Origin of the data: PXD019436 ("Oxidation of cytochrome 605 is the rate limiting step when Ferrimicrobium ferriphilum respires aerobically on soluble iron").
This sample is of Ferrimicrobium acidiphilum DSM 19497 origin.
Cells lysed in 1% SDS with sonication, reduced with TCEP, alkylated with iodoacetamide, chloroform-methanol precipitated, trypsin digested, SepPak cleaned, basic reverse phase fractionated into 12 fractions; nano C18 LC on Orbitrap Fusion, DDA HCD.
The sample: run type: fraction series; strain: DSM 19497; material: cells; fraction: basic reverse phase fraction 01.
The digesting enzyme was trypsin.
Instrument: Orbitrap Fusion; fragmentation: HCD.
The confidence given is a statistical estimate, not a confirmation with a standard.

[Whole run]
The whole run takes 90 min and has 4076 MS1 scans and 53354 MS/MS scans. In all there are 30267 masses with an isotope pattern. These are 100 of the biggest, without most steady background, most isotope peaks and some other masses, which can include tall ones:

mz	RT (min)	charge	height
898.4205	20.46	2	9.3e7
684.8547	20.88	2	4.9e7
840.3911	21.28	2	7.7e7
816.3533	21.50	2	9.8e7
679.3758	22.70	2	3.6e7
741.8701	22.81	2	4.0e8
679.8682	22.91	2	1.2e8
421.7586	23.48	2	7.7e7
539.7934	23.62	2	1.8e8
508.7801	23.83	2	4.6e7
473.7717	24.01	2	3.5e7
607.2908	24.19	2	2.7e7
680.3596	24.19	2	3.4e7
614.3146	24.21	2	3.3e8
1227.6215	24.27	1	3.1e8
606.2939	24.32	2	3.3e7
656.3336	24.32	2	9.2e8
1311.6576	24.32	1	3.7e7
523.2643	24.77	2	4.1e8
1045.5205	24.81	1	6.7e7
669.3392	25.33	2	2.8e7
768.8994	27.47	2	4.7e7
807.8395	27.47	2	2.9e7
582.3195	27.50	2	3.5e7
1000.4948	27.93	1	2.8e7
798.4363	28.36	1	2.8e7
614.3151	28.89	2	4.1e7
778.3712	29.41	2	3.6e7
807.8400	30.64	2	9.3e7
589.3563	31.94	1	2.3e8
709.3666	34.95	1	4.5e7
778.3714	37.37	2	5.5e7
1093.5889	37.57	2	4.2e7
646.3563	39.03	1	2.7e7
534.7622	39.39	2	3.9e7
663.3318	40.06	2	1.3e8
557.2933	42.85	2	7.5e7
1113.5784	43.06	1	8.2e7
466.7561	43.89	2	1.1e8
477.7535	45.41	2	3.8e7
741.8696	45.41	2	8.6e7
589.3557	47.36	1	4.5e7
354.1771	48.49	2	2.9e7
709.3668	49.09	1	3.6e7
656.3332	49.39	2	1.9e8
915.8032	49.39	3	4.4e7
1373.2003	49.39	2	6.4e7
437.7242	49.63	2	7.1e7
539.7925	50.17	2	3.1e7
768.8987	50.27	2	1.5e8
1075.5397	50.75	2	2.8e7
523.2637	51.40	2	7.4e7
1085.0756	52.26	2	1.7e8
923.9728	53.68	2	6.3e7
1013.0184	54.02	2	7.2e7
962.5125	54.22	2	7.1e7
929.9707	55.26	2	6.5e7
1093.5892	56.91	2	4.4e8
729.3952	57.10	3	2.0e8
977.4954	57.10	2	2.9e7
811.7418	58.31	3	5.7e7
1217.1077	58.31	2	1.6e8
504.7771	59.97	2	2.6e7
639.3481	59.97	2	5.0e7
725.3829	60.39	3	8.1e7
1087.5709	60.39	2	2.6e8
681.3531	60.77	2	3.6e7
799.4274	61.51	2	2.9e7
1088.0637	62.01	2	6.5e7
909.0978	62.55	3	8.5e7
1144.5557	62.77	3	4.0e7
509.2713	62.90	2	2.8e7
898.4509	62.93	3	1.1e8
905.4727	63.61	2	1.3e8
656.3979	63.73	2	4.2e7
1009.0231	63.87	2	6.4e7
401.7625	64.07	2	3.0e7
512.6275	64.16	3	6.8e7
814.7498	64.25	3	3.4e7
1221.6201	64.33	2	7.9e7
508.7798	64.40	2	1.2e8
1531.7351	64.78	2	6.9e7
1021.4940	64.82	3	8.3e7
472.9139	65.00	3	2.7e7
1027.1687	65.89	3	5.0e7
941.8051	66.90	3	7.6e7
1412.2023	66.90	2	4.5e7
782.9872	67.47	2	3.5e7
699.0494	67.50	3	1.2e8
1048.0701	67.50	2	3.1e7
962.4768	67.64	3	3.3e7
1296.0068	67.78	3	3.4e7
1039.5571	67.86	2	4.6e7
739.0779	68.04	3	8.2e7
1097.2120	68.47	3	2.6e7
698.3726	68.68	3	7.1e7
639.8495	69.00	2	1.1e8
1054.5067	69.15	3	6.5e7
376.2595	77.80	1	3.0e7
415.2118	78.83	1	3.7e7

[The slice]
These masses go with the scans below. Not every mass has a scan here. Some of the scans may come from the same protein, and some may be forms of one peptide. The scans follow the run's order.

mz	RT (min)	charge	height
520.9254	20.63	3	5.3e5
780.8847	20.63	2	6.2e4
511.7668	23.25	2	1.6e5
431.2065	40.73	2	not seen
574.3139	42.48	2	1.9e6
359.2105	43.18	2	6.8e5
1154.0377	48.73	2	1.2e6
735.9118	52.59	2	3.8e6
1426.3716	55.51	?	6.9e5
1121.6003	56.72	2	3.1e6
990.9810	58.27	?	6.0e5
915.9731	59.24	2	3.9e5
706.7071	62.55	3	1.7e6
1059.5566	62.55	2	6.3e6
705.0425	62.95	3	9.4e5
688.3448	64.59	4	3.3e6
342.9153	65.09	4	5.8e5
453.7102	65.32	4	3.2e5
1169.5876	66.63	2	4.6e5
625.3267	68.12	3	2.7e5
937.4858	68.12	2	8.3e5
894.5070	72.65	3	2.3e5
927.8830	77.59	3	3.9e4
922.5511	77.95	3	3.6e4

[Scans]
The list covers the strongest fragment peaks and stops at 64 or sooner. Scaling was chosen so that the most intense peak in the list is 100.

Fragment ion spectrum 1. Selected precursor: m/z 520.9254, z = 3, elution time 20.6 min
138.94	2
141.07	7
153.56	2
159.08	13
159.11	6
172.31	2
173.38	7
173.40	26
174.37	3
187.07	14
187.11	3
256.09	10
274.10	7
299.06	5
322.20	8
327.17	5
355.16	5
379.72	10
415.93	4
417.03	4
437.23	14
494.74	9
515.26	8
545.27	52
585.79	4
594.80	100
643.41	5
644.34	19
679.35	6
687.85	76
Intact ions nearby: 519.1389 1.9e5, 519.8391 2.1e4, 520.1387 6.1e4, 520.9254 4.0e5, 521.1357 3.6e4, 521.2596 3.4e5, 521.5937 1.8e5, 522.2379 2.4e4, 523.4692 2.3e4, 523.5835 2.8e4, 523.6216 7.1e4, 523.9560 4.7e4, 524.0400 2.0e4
Peaks accounted for:
594.80  y10 2+
687.85  y12 2+
545.27  y9 2+
644.34  y11 2+
437.23  y7 2+
187.07  b2
159.08  a2
379.72  y6 2+
256.09  b3-H2O
494.74  y8 2+
322.20  y5 2+
515.26  precursor-NH3 3+
274.10  b3
159.11  internal SV-CO
679.35  y12-NH3 2+
355.16  b4-H2O
643.41  y5
585.79  y10-H2O 2+
187.11  internal SV
Best hit: GESVVTDDDAQLRR
Match probability: 0.99
Protein: Flavin reductase like domain protein (FEAC_24370, A0A0D8FRQ9)

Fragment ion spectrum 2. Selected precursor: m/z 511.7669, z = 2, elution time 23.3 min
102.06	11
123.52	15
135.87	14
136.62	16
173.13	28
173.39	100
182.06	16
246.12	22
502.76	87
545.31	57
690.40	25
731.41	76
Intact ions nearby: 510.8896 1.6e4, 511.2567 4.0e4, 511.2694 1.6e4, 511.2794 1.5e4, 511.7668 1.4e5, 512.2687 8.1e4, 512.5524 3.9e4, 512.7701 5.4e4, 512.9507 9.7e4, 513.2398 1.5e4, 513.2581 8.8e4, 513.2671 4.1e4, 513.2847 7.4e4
Peaks accounted for:
502.76  precursor-H2O 2+
731.41  y7
545.31  y5
Best hit: QYSVALGER
Match probability: 0.90
Protein: Cell shape-determining protein MreB (mreB1, A0A0D8FY42)

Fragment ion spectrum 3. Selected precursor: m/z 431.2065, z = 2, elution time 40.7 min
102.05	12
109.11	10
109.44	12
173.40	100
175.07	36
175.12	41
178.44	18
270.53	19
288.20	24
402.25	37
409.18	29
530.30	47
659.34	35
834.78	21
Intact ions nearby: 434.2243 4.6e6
Peaks accounted for:
530.30  y4
175.12  y1
402.25  y3
175.07  a2
659.34  y5
288.20  y2
102.05  E immonium
Best hit: DSEQNIR
Match probability: 0.99
Protein: NADH-quinone oxidoreductase subunit L (nuoL, A0A0D8FYQ5)

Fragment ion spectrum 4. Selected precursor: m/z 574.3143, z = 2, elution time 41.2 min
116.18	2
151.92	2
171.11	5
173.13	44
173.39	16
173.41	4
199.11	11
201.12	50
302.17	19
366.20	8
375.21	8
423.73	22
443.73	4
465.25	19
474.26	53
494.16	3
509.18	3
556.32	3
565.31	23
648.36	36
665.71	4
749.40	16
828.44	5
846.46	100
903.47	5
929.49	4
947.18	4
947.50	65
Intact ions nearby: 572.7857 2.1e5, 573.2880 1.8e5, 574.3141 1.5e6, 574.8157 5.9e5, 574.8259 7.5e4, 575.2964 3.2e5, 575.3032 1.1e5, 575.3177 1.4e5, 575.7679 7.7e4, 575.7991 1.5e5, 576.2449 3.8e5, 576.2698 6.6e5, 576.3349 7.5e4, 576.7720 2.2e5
Peaks accounted for:
846.46  y8
947.50  y9
474.26  y9 2+
201.12  b2
173.13  a2
648.36  y6
565.31  precursor-H2O 2+
423.73  y8 2+
302.17  b3
465.25  y9-H2O 2+
749.40  y7
199.11  internal TP
366.20  y7-H2O 2+
375.21  y7 2+
828.44  y8-H2O
171.11  internal TP-CO
929.49  y9-H2O
Best hit: TVTPTPTTTTK
Match probability: 0.90
Protein: DUF7507 domain-containing protein (FEAC_09300, A0A0D8FVB6)

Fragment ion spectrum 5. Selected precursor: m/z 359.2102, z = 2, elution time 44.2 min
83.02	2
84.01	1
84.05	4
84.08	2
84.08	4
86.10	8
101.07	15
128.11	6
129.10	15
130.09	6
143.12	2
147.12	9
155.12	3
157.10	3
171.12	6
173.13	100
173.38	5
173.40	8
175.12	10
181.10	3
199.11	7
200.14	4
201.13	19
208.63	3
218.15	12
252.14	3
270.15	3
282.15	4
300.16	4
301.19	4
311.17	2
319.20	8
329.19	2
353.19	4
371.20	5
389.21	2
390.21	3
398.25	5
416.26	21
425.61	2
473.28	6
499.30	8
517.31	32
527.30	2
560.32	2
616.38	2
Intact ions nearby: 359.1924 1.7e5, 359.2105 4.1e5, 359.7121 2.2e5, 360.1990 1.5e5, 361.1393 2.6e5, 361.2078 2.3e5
Peaks accounted for:
173.13  a2
517.31  y5
416.26  y4
201.13  b2
129.10  y1-H2O
218.15  y2
147.12  y1
319.20  y3
499.30  y5-H2O
199.11  internal TP
171.12  internal TP-CO
130.09  y1-NH3
371.20  internal TPTA
398.25  y4-H2O
84.08  K-NH3 immonium
282.15  internal TPT-H2O
200.14  y2-H2O
300.16  internal TPT
301.19  y3-H2O
181.10  internal TP-H2O
208.63  y4 2+
270.15  internal PTA
252.14  internal PTA-H2O
616.38  y6
Best hit: TVTPTAK
Match probability: 0.99
Protein: DUF7507 domain-containing protein (FEAC_09300, A0A0D8FVB6)

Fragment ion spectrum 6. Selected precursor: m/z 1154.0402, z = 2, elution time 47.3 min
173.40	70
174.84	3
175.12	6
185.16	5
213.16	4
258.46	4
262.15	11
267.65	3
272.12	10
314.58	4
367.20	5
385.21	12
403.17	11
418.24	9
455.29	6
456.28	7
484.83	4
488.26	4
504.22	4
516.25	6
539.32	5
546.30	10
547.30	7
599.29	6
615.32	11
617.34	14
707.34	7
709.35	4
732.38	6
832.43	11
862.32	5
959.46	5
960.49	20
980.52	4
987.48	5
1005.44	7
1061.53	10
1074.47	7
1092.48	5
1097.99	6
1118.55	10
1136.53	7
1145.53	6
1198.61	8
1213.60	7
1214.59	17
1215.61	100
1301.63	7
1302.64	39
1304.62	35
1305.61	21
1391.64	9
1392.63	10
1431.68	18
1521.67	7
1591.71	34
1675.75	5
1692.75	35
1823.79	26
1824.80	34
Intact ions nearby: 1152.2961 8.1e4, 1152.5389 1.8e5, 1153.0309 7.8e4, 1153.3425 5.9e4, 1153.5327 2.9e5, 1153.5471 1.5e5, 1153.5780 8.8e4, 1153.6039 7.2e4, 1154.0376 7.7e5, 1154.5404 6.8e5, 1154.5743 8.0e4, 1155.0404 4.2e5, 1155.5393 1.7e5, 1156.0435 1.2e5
Peaks accounted for: no assignments
Best hit: no confident match

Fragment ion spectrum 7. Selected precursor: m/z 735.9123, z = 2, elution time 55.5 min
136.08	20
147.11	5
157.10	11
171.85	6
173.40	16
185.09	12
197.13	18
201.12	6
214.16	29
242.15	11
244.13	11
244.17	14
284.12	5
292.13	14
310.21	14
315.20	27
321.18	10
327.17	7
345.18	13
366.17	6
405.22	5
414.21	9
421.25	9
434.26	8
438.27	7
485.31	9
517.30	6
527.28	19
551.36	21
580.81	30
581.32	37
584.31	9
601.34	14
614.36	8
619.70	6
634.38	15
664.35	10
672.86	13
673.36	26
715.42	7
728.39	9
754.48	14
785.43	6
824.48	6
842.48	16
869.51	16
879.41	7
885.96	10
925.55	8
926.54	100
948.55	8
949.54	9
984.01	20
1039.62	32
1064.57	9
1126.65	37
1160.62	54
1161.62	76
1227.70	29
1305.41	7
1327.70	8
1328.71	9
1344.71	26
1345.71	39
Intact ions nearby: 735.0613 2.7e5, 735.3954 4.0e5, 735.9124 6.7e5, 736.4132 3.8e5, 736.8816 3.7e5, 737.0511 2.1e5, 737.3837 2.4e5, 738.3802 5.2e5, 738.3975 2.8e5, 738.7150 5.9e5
Peaks accounted for: no assignments
Best hit: unidentified

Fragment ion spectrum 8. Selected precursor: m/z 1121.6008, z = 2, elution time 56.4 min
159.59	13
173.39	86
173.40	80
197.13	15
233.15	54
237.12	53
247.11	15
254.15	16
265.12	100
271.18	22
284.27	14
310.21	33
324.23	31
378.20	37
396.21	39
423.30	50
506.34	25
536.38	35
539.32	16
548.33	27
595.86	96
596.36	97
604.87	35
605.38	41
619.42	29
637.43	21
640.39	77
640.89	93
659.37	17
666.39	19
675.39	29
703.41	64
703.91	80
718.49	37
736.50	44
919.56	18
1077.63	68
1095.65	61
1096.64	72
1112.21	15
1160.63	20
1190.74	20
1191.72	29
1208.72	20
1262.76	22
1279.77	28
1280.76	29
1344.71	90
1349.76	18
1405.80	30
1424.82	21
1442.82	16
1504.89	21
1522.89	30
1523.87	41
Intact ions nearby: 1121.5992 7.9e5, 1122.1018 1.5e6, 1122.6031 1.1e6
Peaks accounted for: no assignments
Best hit: unknown

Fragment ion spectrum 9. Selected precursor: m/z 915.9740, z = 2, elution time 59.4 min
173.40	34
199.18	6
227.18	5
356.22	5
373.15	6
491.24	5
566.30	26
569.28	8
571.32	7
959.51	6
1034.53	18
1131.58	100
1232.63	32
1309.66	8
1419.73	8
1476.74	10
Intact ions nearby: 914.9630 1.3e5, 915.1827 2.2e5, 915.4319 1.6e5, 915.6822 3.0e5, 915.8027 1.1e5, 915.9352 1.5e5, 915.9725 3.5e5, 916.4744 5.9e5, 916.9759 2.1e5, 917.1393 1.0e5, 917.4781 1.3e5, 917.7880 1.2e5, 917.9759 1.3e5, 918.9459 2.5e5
Peaks accounted for:
1131.58  y10
1232.63  y11
566.30  y10 2+
1034.53  y9
571.32  y5-H2O
199.18  a2
373.15  internal EGW
356.22  b3
227.18  b2
Best hit: ILEGWTPPYNATVVDR
Match probability: 0.90
Protein: Glutamyl-tRNA(Gln) amidotransferase subunit A (gatA1, A0A0D8FW34)

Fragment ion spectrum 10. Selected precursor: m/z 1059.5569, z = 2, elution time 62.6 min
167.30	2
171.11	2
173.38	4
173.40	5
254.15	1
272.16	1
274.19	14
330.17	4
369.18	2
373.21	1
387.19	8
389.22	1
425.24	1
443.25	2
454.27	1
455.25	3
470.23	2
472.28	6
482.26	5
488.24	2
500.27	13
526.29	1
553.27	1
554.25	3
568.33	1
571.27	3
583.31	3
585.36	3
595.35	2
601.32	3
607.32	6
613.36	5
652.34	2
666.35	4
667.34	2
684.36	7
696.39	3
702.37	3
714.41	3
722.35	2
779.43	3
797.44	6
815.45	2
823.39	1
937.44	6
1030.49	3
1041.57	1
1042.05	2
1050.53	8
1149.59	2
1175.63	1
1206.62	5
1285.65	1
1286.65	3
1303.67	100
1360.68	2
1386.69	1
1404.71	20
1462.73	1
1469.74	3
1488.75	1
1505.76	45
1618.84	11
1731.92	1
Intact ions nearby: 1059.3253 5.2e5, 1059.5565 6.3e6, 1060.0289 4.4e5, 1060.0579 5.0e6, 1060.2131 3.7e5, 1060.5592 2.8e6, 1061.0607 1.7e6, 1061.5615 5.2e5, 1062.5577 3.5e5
Peaks accounted for:
1303.67  y12
1505.76  y14
1404.71  y13
274.19  y2
500.27  b5
1618.84  y15
1050.53  y9
387.19  b4
607.32  y5
472.28  a5
797.44  b8-H2O
937.44  y8
613.36  b6
482.26  b5-H2O
1206.62  y11
330.17  internal ITD
714.41  b7
585.36  a6
1286.65  y12-NH3
696.39  b7-H2O
652.34  y12 2+
595.35  b6-H2O
815.45  b8
369.18  b4-H2O
722.35  y6
1149.59  y10
171.11  b2
443.25  internal ITDL
823.39  y7
389.22  y3
1731.92  y16
254.15  b3-H2O
1285.65  y12-H2O
272.16  b3
Best hit: GITDLITTPGVINTDFADVR
Match probability: 0.99
Protein: Cell division protein FtsZ (ftsZ, A0A0D8FTN2)

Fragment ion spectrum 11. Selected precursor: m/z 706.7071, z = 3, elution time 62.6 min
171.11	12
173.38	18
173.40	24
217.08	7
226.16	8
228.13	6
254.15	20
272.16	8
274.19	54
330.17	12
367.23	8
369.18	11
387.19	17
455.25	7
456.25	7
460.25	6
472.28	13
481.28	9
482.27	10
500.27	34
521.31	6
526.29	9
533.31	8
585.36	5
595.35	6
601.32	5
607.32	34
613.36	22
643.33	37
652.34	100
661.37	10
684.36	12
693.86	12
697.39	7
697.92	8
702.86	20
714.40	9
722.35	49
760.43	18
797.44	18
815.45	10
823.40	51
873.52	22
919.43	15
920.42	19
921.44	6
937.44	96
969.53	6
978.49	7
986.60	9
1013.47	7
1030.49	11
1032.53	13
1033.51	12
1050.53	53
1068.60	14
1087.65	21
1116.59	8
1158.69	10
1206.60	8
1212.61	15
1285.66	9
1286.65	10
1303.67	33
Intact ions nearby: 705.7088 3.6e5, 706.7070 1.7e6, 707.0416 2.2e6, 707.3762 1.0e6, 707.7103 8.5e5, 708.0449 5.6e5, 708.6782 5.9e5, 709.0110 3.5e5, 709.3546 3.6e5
Same neutral mass as scan 10, at another charge and at about the same time. The peaks in common include scan 10's y5, y6, y7, y8, y9, y11, y12 and y12 2+.
Peaks accounted for:
652.34  y12 2+
937.44  y8
274.19  y2
1050.53  y9
823.40  y7
722.35  y6
643.33  y12-H2O 2+
607.32  y5
500.27  b5
1303.67  y12
613.36  b6
702.86  y13 2+
254.15  b3-H2O
920.42  y8-NH3
797.44  b8-H2O
387.19  b4
919.43  y8-H2O
1068.60  b11
472.28  a5
693.86  y13-H2O 2+
171.11  b2
330.17  internal ITD
369.18  b4-H2O
1286.65  y12-NH3
482.27  b5-H2O
815.45  b8
481.28  internal PGVIN
714.40  b7
1285.66  y12-H2O
367.23  internal PGVI
272.16  b3
1206.60  y11
217.08  internal TD
595.35  b6-H2O
969.53  b10
460.25  y4
228.13  internal IN
585.36  a6
Best hit: GITDLITTPGVINTDFADVR
Match probability: 0.99
Protein: Cell division protein FtsZ (ftsZ, A0A0D8FTN2)

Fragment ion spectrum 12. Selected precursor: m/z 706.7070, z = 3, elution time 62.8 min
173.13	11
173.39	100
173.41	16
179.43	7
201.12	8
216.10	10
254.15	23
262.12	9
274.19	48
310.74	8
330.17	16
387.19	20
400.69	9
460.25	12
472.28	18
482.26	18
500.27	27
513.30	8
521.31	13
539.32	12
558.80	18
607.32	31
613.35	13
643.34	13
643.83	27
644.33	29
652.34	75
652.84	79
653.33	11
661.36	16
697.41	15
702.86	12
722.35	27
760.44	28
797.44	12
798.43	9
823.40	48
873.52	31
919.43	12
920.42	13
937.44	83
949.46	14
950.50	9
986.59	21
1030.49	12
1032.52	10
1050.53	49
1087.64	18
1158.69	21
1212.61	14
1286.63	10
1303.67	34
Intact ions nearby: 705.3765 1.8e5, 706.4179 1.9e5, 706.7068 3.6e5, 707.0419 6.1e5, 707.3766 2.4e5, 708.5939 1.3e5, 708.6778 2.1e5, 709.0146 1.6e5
Same neutral mass as scan 10, at another charge and at about the same time. Recurring here: scan 10's y2, y5, y6, y7, y8, y9, y12 and y12 2+.
Peaks accounted for:
937.44  y8
652.84  y12 2+ isotope
652.34  y12 2+
1050.53  y9
823.40  y7
274.19  y2
1303.67  y12
607.32  y5
644.33  y12-NH3 2+ isotope
643.83  y12-NH3 2+
500.27  b5
722.35  y6
254.15  b3-H2O
387.19  b4
472.28  a5
482.26  b5-H2O
330.17  internal ITD
643.34  y12-H2O 2+
920.42  y8-NH3
613.35  b6
702.86  y13 2+
460.25  y4
797.44  b8-H2O
919.43  y8-H2O
1032.52  y9-H2O
1286.63  y12-NH3
216.10  internal NT
Best hit: GITDLITTPGVINTDFADVR
Match probability: 0.99
Protein: Cell division protein FtsZ (ftsZ, A0A0D8FTN2)

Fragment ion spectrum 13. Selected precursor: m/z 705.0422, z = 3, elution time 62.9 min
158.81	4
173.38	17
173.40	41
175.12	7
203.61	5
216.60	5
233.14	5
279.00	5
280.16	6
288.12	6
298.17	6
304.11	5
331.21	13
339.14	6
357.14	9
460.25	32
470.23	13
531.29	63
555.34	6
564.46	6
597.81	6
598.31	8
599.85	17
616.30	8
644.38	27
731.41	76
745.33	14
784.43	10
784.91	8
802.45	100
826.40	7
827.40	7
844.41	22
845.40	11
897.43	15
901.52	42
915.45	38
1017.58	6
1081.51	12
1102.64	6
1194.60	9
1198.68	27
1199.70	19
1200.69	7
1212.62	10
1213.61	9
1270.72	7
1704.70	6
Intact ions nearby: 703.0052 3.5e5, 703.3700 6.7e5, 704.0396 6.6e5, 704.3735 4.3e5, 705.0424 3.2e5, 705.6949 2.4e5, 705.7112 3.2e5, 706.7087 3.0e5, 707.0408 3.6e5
Peaks accounted for:
802.45  y8
731.41  y7
531.29  y5
901.52  y9
915.45  b9
460.25  y4
1198.68  y12
644.38  y6
844.41  b8
599.85  y12 2+
897.43  b9-H2O
745.33  b7
470.23  b5-H2O
331.21  y3
1081.51  b11-H2O
1212.62  b12
784.43  y8-H2O
357.14  b4-H2O
1194.60  b12-H2O
616.30  b6
826.40  b8-H2O
175.12  y1
288.12  b3
Best hit: DATSLQEVAPSLVASLAEGVR
Match probability: 0.99
Protein: Glutamyl-tRNA(Gln) amidotransferase subunit A (gatA1, A0A0D8FW34)

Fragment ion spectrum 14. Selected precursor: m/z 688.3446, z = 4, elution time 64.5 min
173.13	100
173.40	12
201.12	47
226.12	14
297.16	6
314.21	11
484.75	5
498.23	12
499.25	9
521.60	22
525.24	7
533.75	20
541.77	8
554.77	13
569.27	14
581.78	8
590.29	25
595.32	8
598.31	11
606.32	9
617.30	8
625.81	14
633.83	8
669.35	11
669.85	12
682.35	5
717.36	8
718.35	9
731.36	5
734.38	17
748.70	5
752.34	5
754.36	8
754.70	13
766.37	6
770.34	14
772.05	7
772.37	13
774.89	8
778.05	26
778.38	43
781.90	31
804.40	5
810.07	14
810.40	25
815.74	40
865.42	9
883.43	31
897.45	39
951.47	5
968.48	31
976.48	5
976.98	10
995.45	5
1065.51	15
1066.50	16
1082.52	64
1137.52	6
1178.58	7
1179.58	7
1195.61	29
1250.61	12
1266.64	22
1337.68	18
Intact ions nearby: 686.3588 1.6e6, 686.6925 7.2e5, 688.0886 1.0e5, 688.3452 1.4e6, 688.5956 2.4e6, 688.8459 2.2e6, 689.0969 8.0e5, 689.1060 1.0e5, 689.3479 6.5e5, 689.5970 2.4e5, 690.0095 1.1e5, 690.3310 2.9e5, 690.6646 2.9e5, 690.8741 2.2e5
Peaks accounted for: no assignments
Best hit: unknown

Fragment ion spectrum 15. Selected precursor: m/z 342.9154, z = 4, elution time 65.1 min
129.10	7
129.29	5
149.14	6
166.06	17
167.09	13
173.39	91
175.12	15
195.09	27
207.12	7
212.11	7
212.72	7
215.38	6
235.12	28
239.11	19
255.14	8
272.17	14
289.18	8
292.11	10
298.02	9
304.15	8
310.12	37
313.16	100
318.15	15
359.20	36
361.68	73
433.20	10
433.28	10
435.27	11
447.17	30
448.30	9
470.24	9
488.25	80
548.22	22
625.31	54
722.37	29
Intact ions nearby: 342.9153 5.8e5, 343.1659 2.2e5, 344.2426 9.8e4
Peaks accounted for:
313.16  y5 2+
488.25  y4
361.68  y6 2+
625.31  y5
310.12  internal GHD
359.20  y3
447.17  internal HGHD
722.37  y6
235.12  internal PH
195.09  internal HG
239.11  internal TH
318.15  y11 4+
175.12  y1
272.17  y2
167.09  internal HG-CO
433.20  internal THGH
470.24  y4-H2O
255.14  y2-NH3
304.15  y5-H2O 2+
207.12  internal PH-CO
Best hit: VTHGHDPHESPR
Match probability: 0.99
Protein: NADH-quinone oxidoreductase subunit L (nuoL, A0A0D8FYQ5)

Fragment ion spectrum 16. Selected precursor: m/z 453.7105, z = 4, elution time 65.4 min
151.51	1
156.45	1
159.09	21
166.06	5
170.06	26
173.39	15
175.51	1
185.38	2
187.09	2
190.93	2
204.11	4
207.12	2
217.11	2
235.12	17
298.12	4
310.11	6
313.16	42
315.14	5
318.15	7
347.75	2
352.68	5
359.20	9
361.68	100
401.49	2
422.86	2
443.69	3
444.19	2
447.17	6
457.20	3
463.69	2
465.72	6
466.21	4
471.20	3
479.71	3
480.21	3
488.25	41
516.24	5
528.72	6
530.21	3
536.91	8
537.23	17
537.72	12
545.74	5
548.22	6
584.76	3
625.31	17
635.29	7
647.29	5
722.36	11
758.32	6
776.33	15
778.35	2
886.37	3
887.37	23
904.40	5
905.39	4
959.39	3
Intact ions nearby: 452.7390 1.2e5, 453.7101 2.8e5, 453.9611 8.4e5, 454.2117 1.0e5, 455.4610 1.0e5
Against scan 15, the neutral mass is about 443.18 Da heavier. Recurring here: that scan's y3, y4, y5, y5 2+, y6 and y6 2+.
Peaks accounted for:
361.68  y6 2+
313.16  y5 2+
488.25  y4
159.09  W immonium
625.31  y5
235.12  internal PH
722.36  y6
359.20  y3
635.29  y11 2+
310.11  internal GHD
447.17  internal HGHD
352.68  y6-H2O 2+
516.24  y9 2+
315.14  b2
545.74  b9 2+
298.12  b2-NH3
479.71  b8-NH3 2+
584.76  y10 2+
207.12  internal PH-CO
444.19  b3
Best hit: WQEVTHGHDPHESPR
Match probability: 0.99
Protein: NADH-quinone oxidoreductase subunit L (nuoL, A0A0D8FYQ5)

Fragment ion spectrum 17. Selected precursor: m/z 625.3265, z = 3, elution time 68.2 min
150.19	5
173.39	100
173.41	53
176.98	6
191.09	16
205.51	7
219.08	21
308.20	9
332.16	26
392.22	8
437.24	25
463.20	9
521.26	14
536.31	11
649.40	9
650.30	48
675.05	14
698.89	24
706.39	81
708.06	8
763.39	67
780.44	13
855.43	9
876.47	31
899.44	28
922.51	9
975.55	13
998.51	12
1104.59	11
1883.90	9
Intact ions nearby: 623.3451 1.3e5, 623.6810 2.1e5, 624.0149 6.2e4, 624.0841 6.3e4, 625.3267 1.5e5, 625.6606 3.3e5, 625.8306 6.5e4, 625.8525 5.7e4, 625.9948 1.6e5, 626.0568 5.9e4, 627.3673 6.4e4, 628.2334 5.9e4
Peaks accounted for:
706.39  y13 2+
763.39  y7
650.30  y6
876.47  y8
899.44  b8
332.16  b3
437.24  internal PPIE
219.08  b2
191.09  a2
521.26  y5
975.55  y9
998.51  b9
1104.59  y10
536.31  internal PPIEV
463.20  b4
649.40  internal PPIEVL
392.22  y4
Best hit: SMLMPPIEVLLEETGSK
Match probability: 0.99
Protein: DNA-directed RNA polymerase subunit omega (rpoZ, A0A0D8FST9)

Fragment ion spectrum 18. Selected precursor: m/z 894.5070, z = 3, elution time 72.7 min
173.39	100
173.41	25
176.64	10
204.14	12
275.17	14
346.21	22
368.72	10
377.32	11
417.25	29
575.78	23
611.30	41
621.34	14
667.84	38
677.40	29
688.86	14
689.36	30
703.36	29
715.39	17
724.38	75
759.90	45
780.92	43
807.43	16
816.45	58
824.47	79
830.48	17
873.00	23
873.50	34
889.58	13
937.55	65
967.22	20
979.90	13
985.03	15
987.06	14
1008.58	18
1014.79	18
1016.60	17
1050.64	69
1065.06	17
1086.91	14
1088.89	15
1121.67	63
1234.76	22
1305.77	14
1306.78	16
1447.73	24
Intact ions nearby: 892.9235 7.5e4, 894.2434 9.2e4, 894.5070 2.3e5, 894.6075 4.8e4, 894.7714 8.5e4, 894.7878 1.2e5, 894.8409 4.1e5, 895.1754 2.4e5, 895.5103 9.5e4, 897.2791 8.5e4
Peaks accounted for:
824.47  y8
724.38  b15 2+
1050.64  y10
937.55  y9
1121.67  y11
816.45  b17 2+
780.92  b16 2+
873.50  b18 2+ isotope
677.40  y7
417.25  y5
1447.73  b15
873.00  b18 2+
1234.76  y12
346.21  y4
830.48  b8
715.39  b15-H2O 2+
1306.78  y13 isotope
807.43  y8-NH3
275.17  y3
1305.77  y13
688.86  b14 2+
204.14  y2
Best hit: ILPGAHQLSTGTAEAIALLFFLAAAGK
Match probability: 0.90
Protein: NADH-quinone oxidoreductase subunit L (nuoL, A0A0D8FYQ5)

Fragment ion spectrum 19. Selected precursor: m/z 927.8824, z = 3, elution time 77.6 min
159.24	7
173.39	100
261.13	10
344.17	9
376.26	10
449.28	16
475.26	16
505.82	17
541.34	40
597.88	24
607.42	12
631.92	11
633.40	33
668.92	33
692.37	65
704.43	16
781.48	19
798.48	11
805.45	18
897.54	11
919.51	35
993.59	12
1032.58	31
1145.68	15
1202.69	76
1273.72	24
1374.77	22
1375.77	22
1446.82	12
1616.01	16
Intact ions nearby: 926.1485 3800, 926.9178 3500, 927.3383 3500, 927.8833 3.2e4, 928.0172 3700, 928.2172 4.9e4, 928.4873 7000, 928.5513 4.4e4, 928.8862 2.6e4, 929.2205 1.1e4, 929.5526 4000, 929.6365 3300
Peaks accounted for:
1202.69  y11
692.37  y6
919.51  y8
1032.58  y9
1273.72  y12
1375.77  y13 isotope
1374.77  y13
805.45  y7
475.26  b4
1145.68  y10
798.48  b7
897.54  b8
261.13  b2
344.17  b3-H2O
Best hit: IM[Oxidation]TIPLIVLAIAAATAGLLNLPYSGLR
Match probability: 0.90
Protein: NADH-quinone oxidoreductase subunit L (nuoL, A0A0D8FYQ5)

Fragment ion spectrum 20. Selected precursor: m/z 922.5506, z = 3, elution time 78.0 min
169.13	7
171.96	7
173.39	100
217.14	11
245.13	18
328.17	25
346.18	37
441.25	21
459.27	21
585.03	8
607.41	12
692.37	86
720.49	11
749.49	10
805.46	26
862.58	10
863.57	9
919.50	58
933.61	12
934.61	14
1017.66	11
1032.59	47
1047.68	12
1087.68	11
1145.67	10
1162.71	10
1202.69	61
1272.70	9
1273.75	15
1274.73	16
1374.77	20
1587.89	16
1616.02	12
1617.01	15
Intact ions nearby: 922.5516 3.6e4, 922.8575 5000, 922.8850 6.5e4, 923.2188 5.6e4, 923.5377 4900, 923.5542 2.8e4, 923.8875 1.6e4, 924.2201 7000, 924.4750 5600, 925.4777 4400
Relative to scan 19, this peptide measures about 16.00 Da lighter. Recurring here: scan 19's y6, y7, y8, y9, y10, y11 and y13. Shifted by that mass: scan 19's b2 to 245.13, b4 to 459.27.
Peaks accounted for:
692.37  y6
1202.69  y11
919.50  y8
1032.59  y9
346.18  b3
805.46  y7
328.17  b3-H2O
459.27  b4
441.25  b4-H2O
1374.77  y13
245.13  b2
1587.89  y16
1047.68  b10-H2O
217.14  a2
1145.67  y10
Best hit: IMTIPLIVLAIAAATAGLLNLPYSGLR
Match probability: 0.90
Protein: NADH-quinone oxidoreductase subunit L (nuoL, A0A0D8FYQ5)

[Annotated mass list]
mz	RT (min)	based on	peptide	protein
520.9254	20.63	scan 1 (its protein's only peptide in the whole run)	GESVVTDDDAQLRR	Flavin reductase like domain protein (A0A0D8FRQ9) (rests on one peptide)
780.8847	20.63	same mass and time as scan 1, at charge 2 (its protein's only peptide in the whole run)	GESVVTDDDAQLRR	Flavin reductase like domain protein (A0A0D8FRQ9) (rests on one peptide)
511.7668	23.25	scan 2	QYSVALGER	mreB1
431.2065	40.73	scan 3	DSEQNIR	nuoL
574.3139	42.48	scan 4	TVTPTPTTTTK	DUF7507 domain-containing protein (A0A0D8FVB6)
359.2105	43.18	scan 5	TVTPTAK	DUF7507 domain-containing protein (A0A0D8FVB6)
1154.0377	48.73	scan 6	unknown	-
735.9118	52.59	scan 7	unknown	-
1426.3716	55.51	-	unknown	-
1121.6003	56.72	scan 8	unknown	-
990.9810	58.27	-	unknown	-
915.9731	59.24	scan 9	ILEGWTPPYNATVVDR	gatA1
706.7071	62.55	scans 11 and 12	GITDLITTPGVINTDFADVR	ftsZ
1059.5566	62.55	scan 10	GITDLITTPGVINTDFADVR	ftsZ
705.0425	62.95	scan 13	DATSLQEVAPSLVASLAEGVR	gatA1
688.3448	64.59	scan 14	unknown	-
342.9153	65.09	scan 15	VTHGHDPHESPR	nuoL
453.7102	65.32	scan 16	WQEVTHGHDPHESPR	nuoL
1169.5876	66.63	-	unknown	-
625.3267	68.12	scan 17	SMLMPPIEVLLEETGSK	rpoZ
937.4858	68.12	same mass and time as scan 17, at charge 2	SMLMPPIEVLLEETGSK	rpoZ
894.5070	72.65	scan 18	ILPGAHQLSTGTAEAIALLFFLAAAGK	nuoL
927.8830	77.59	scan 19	IM[Oxidation]TIPLIVLAIAAATAGLLNLPYSGLR	nuoL
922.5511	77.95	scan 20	IMTIPLIVLAIAAATAGLLNLPYSGLR	nuoL

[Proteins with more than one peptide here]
- Scans 3, 15, 16, 18, 19 and 20: 5 peptides of NADH-quinone oxidoreductase subunit L (nuoL, A0A0D8FYQ5). These scans cover residues 202-228, 356-362 and 440-481 of its 625 residues.
- Scans 4 and 5: 2 peptides of DUF7507 domain-containing protein (FEAC_09300, A0A0D8FVB6). These scans cover residues 428-434 and 439-449 of its 571 residues.
- Scans 9 and 13: 2 peptides of Glutamyl-tRNA(Gln) amidotransferase subunit A (gatA1, A0A0D8FW34). These scans cover residues 97-112 and 239-259 of its 478 residues.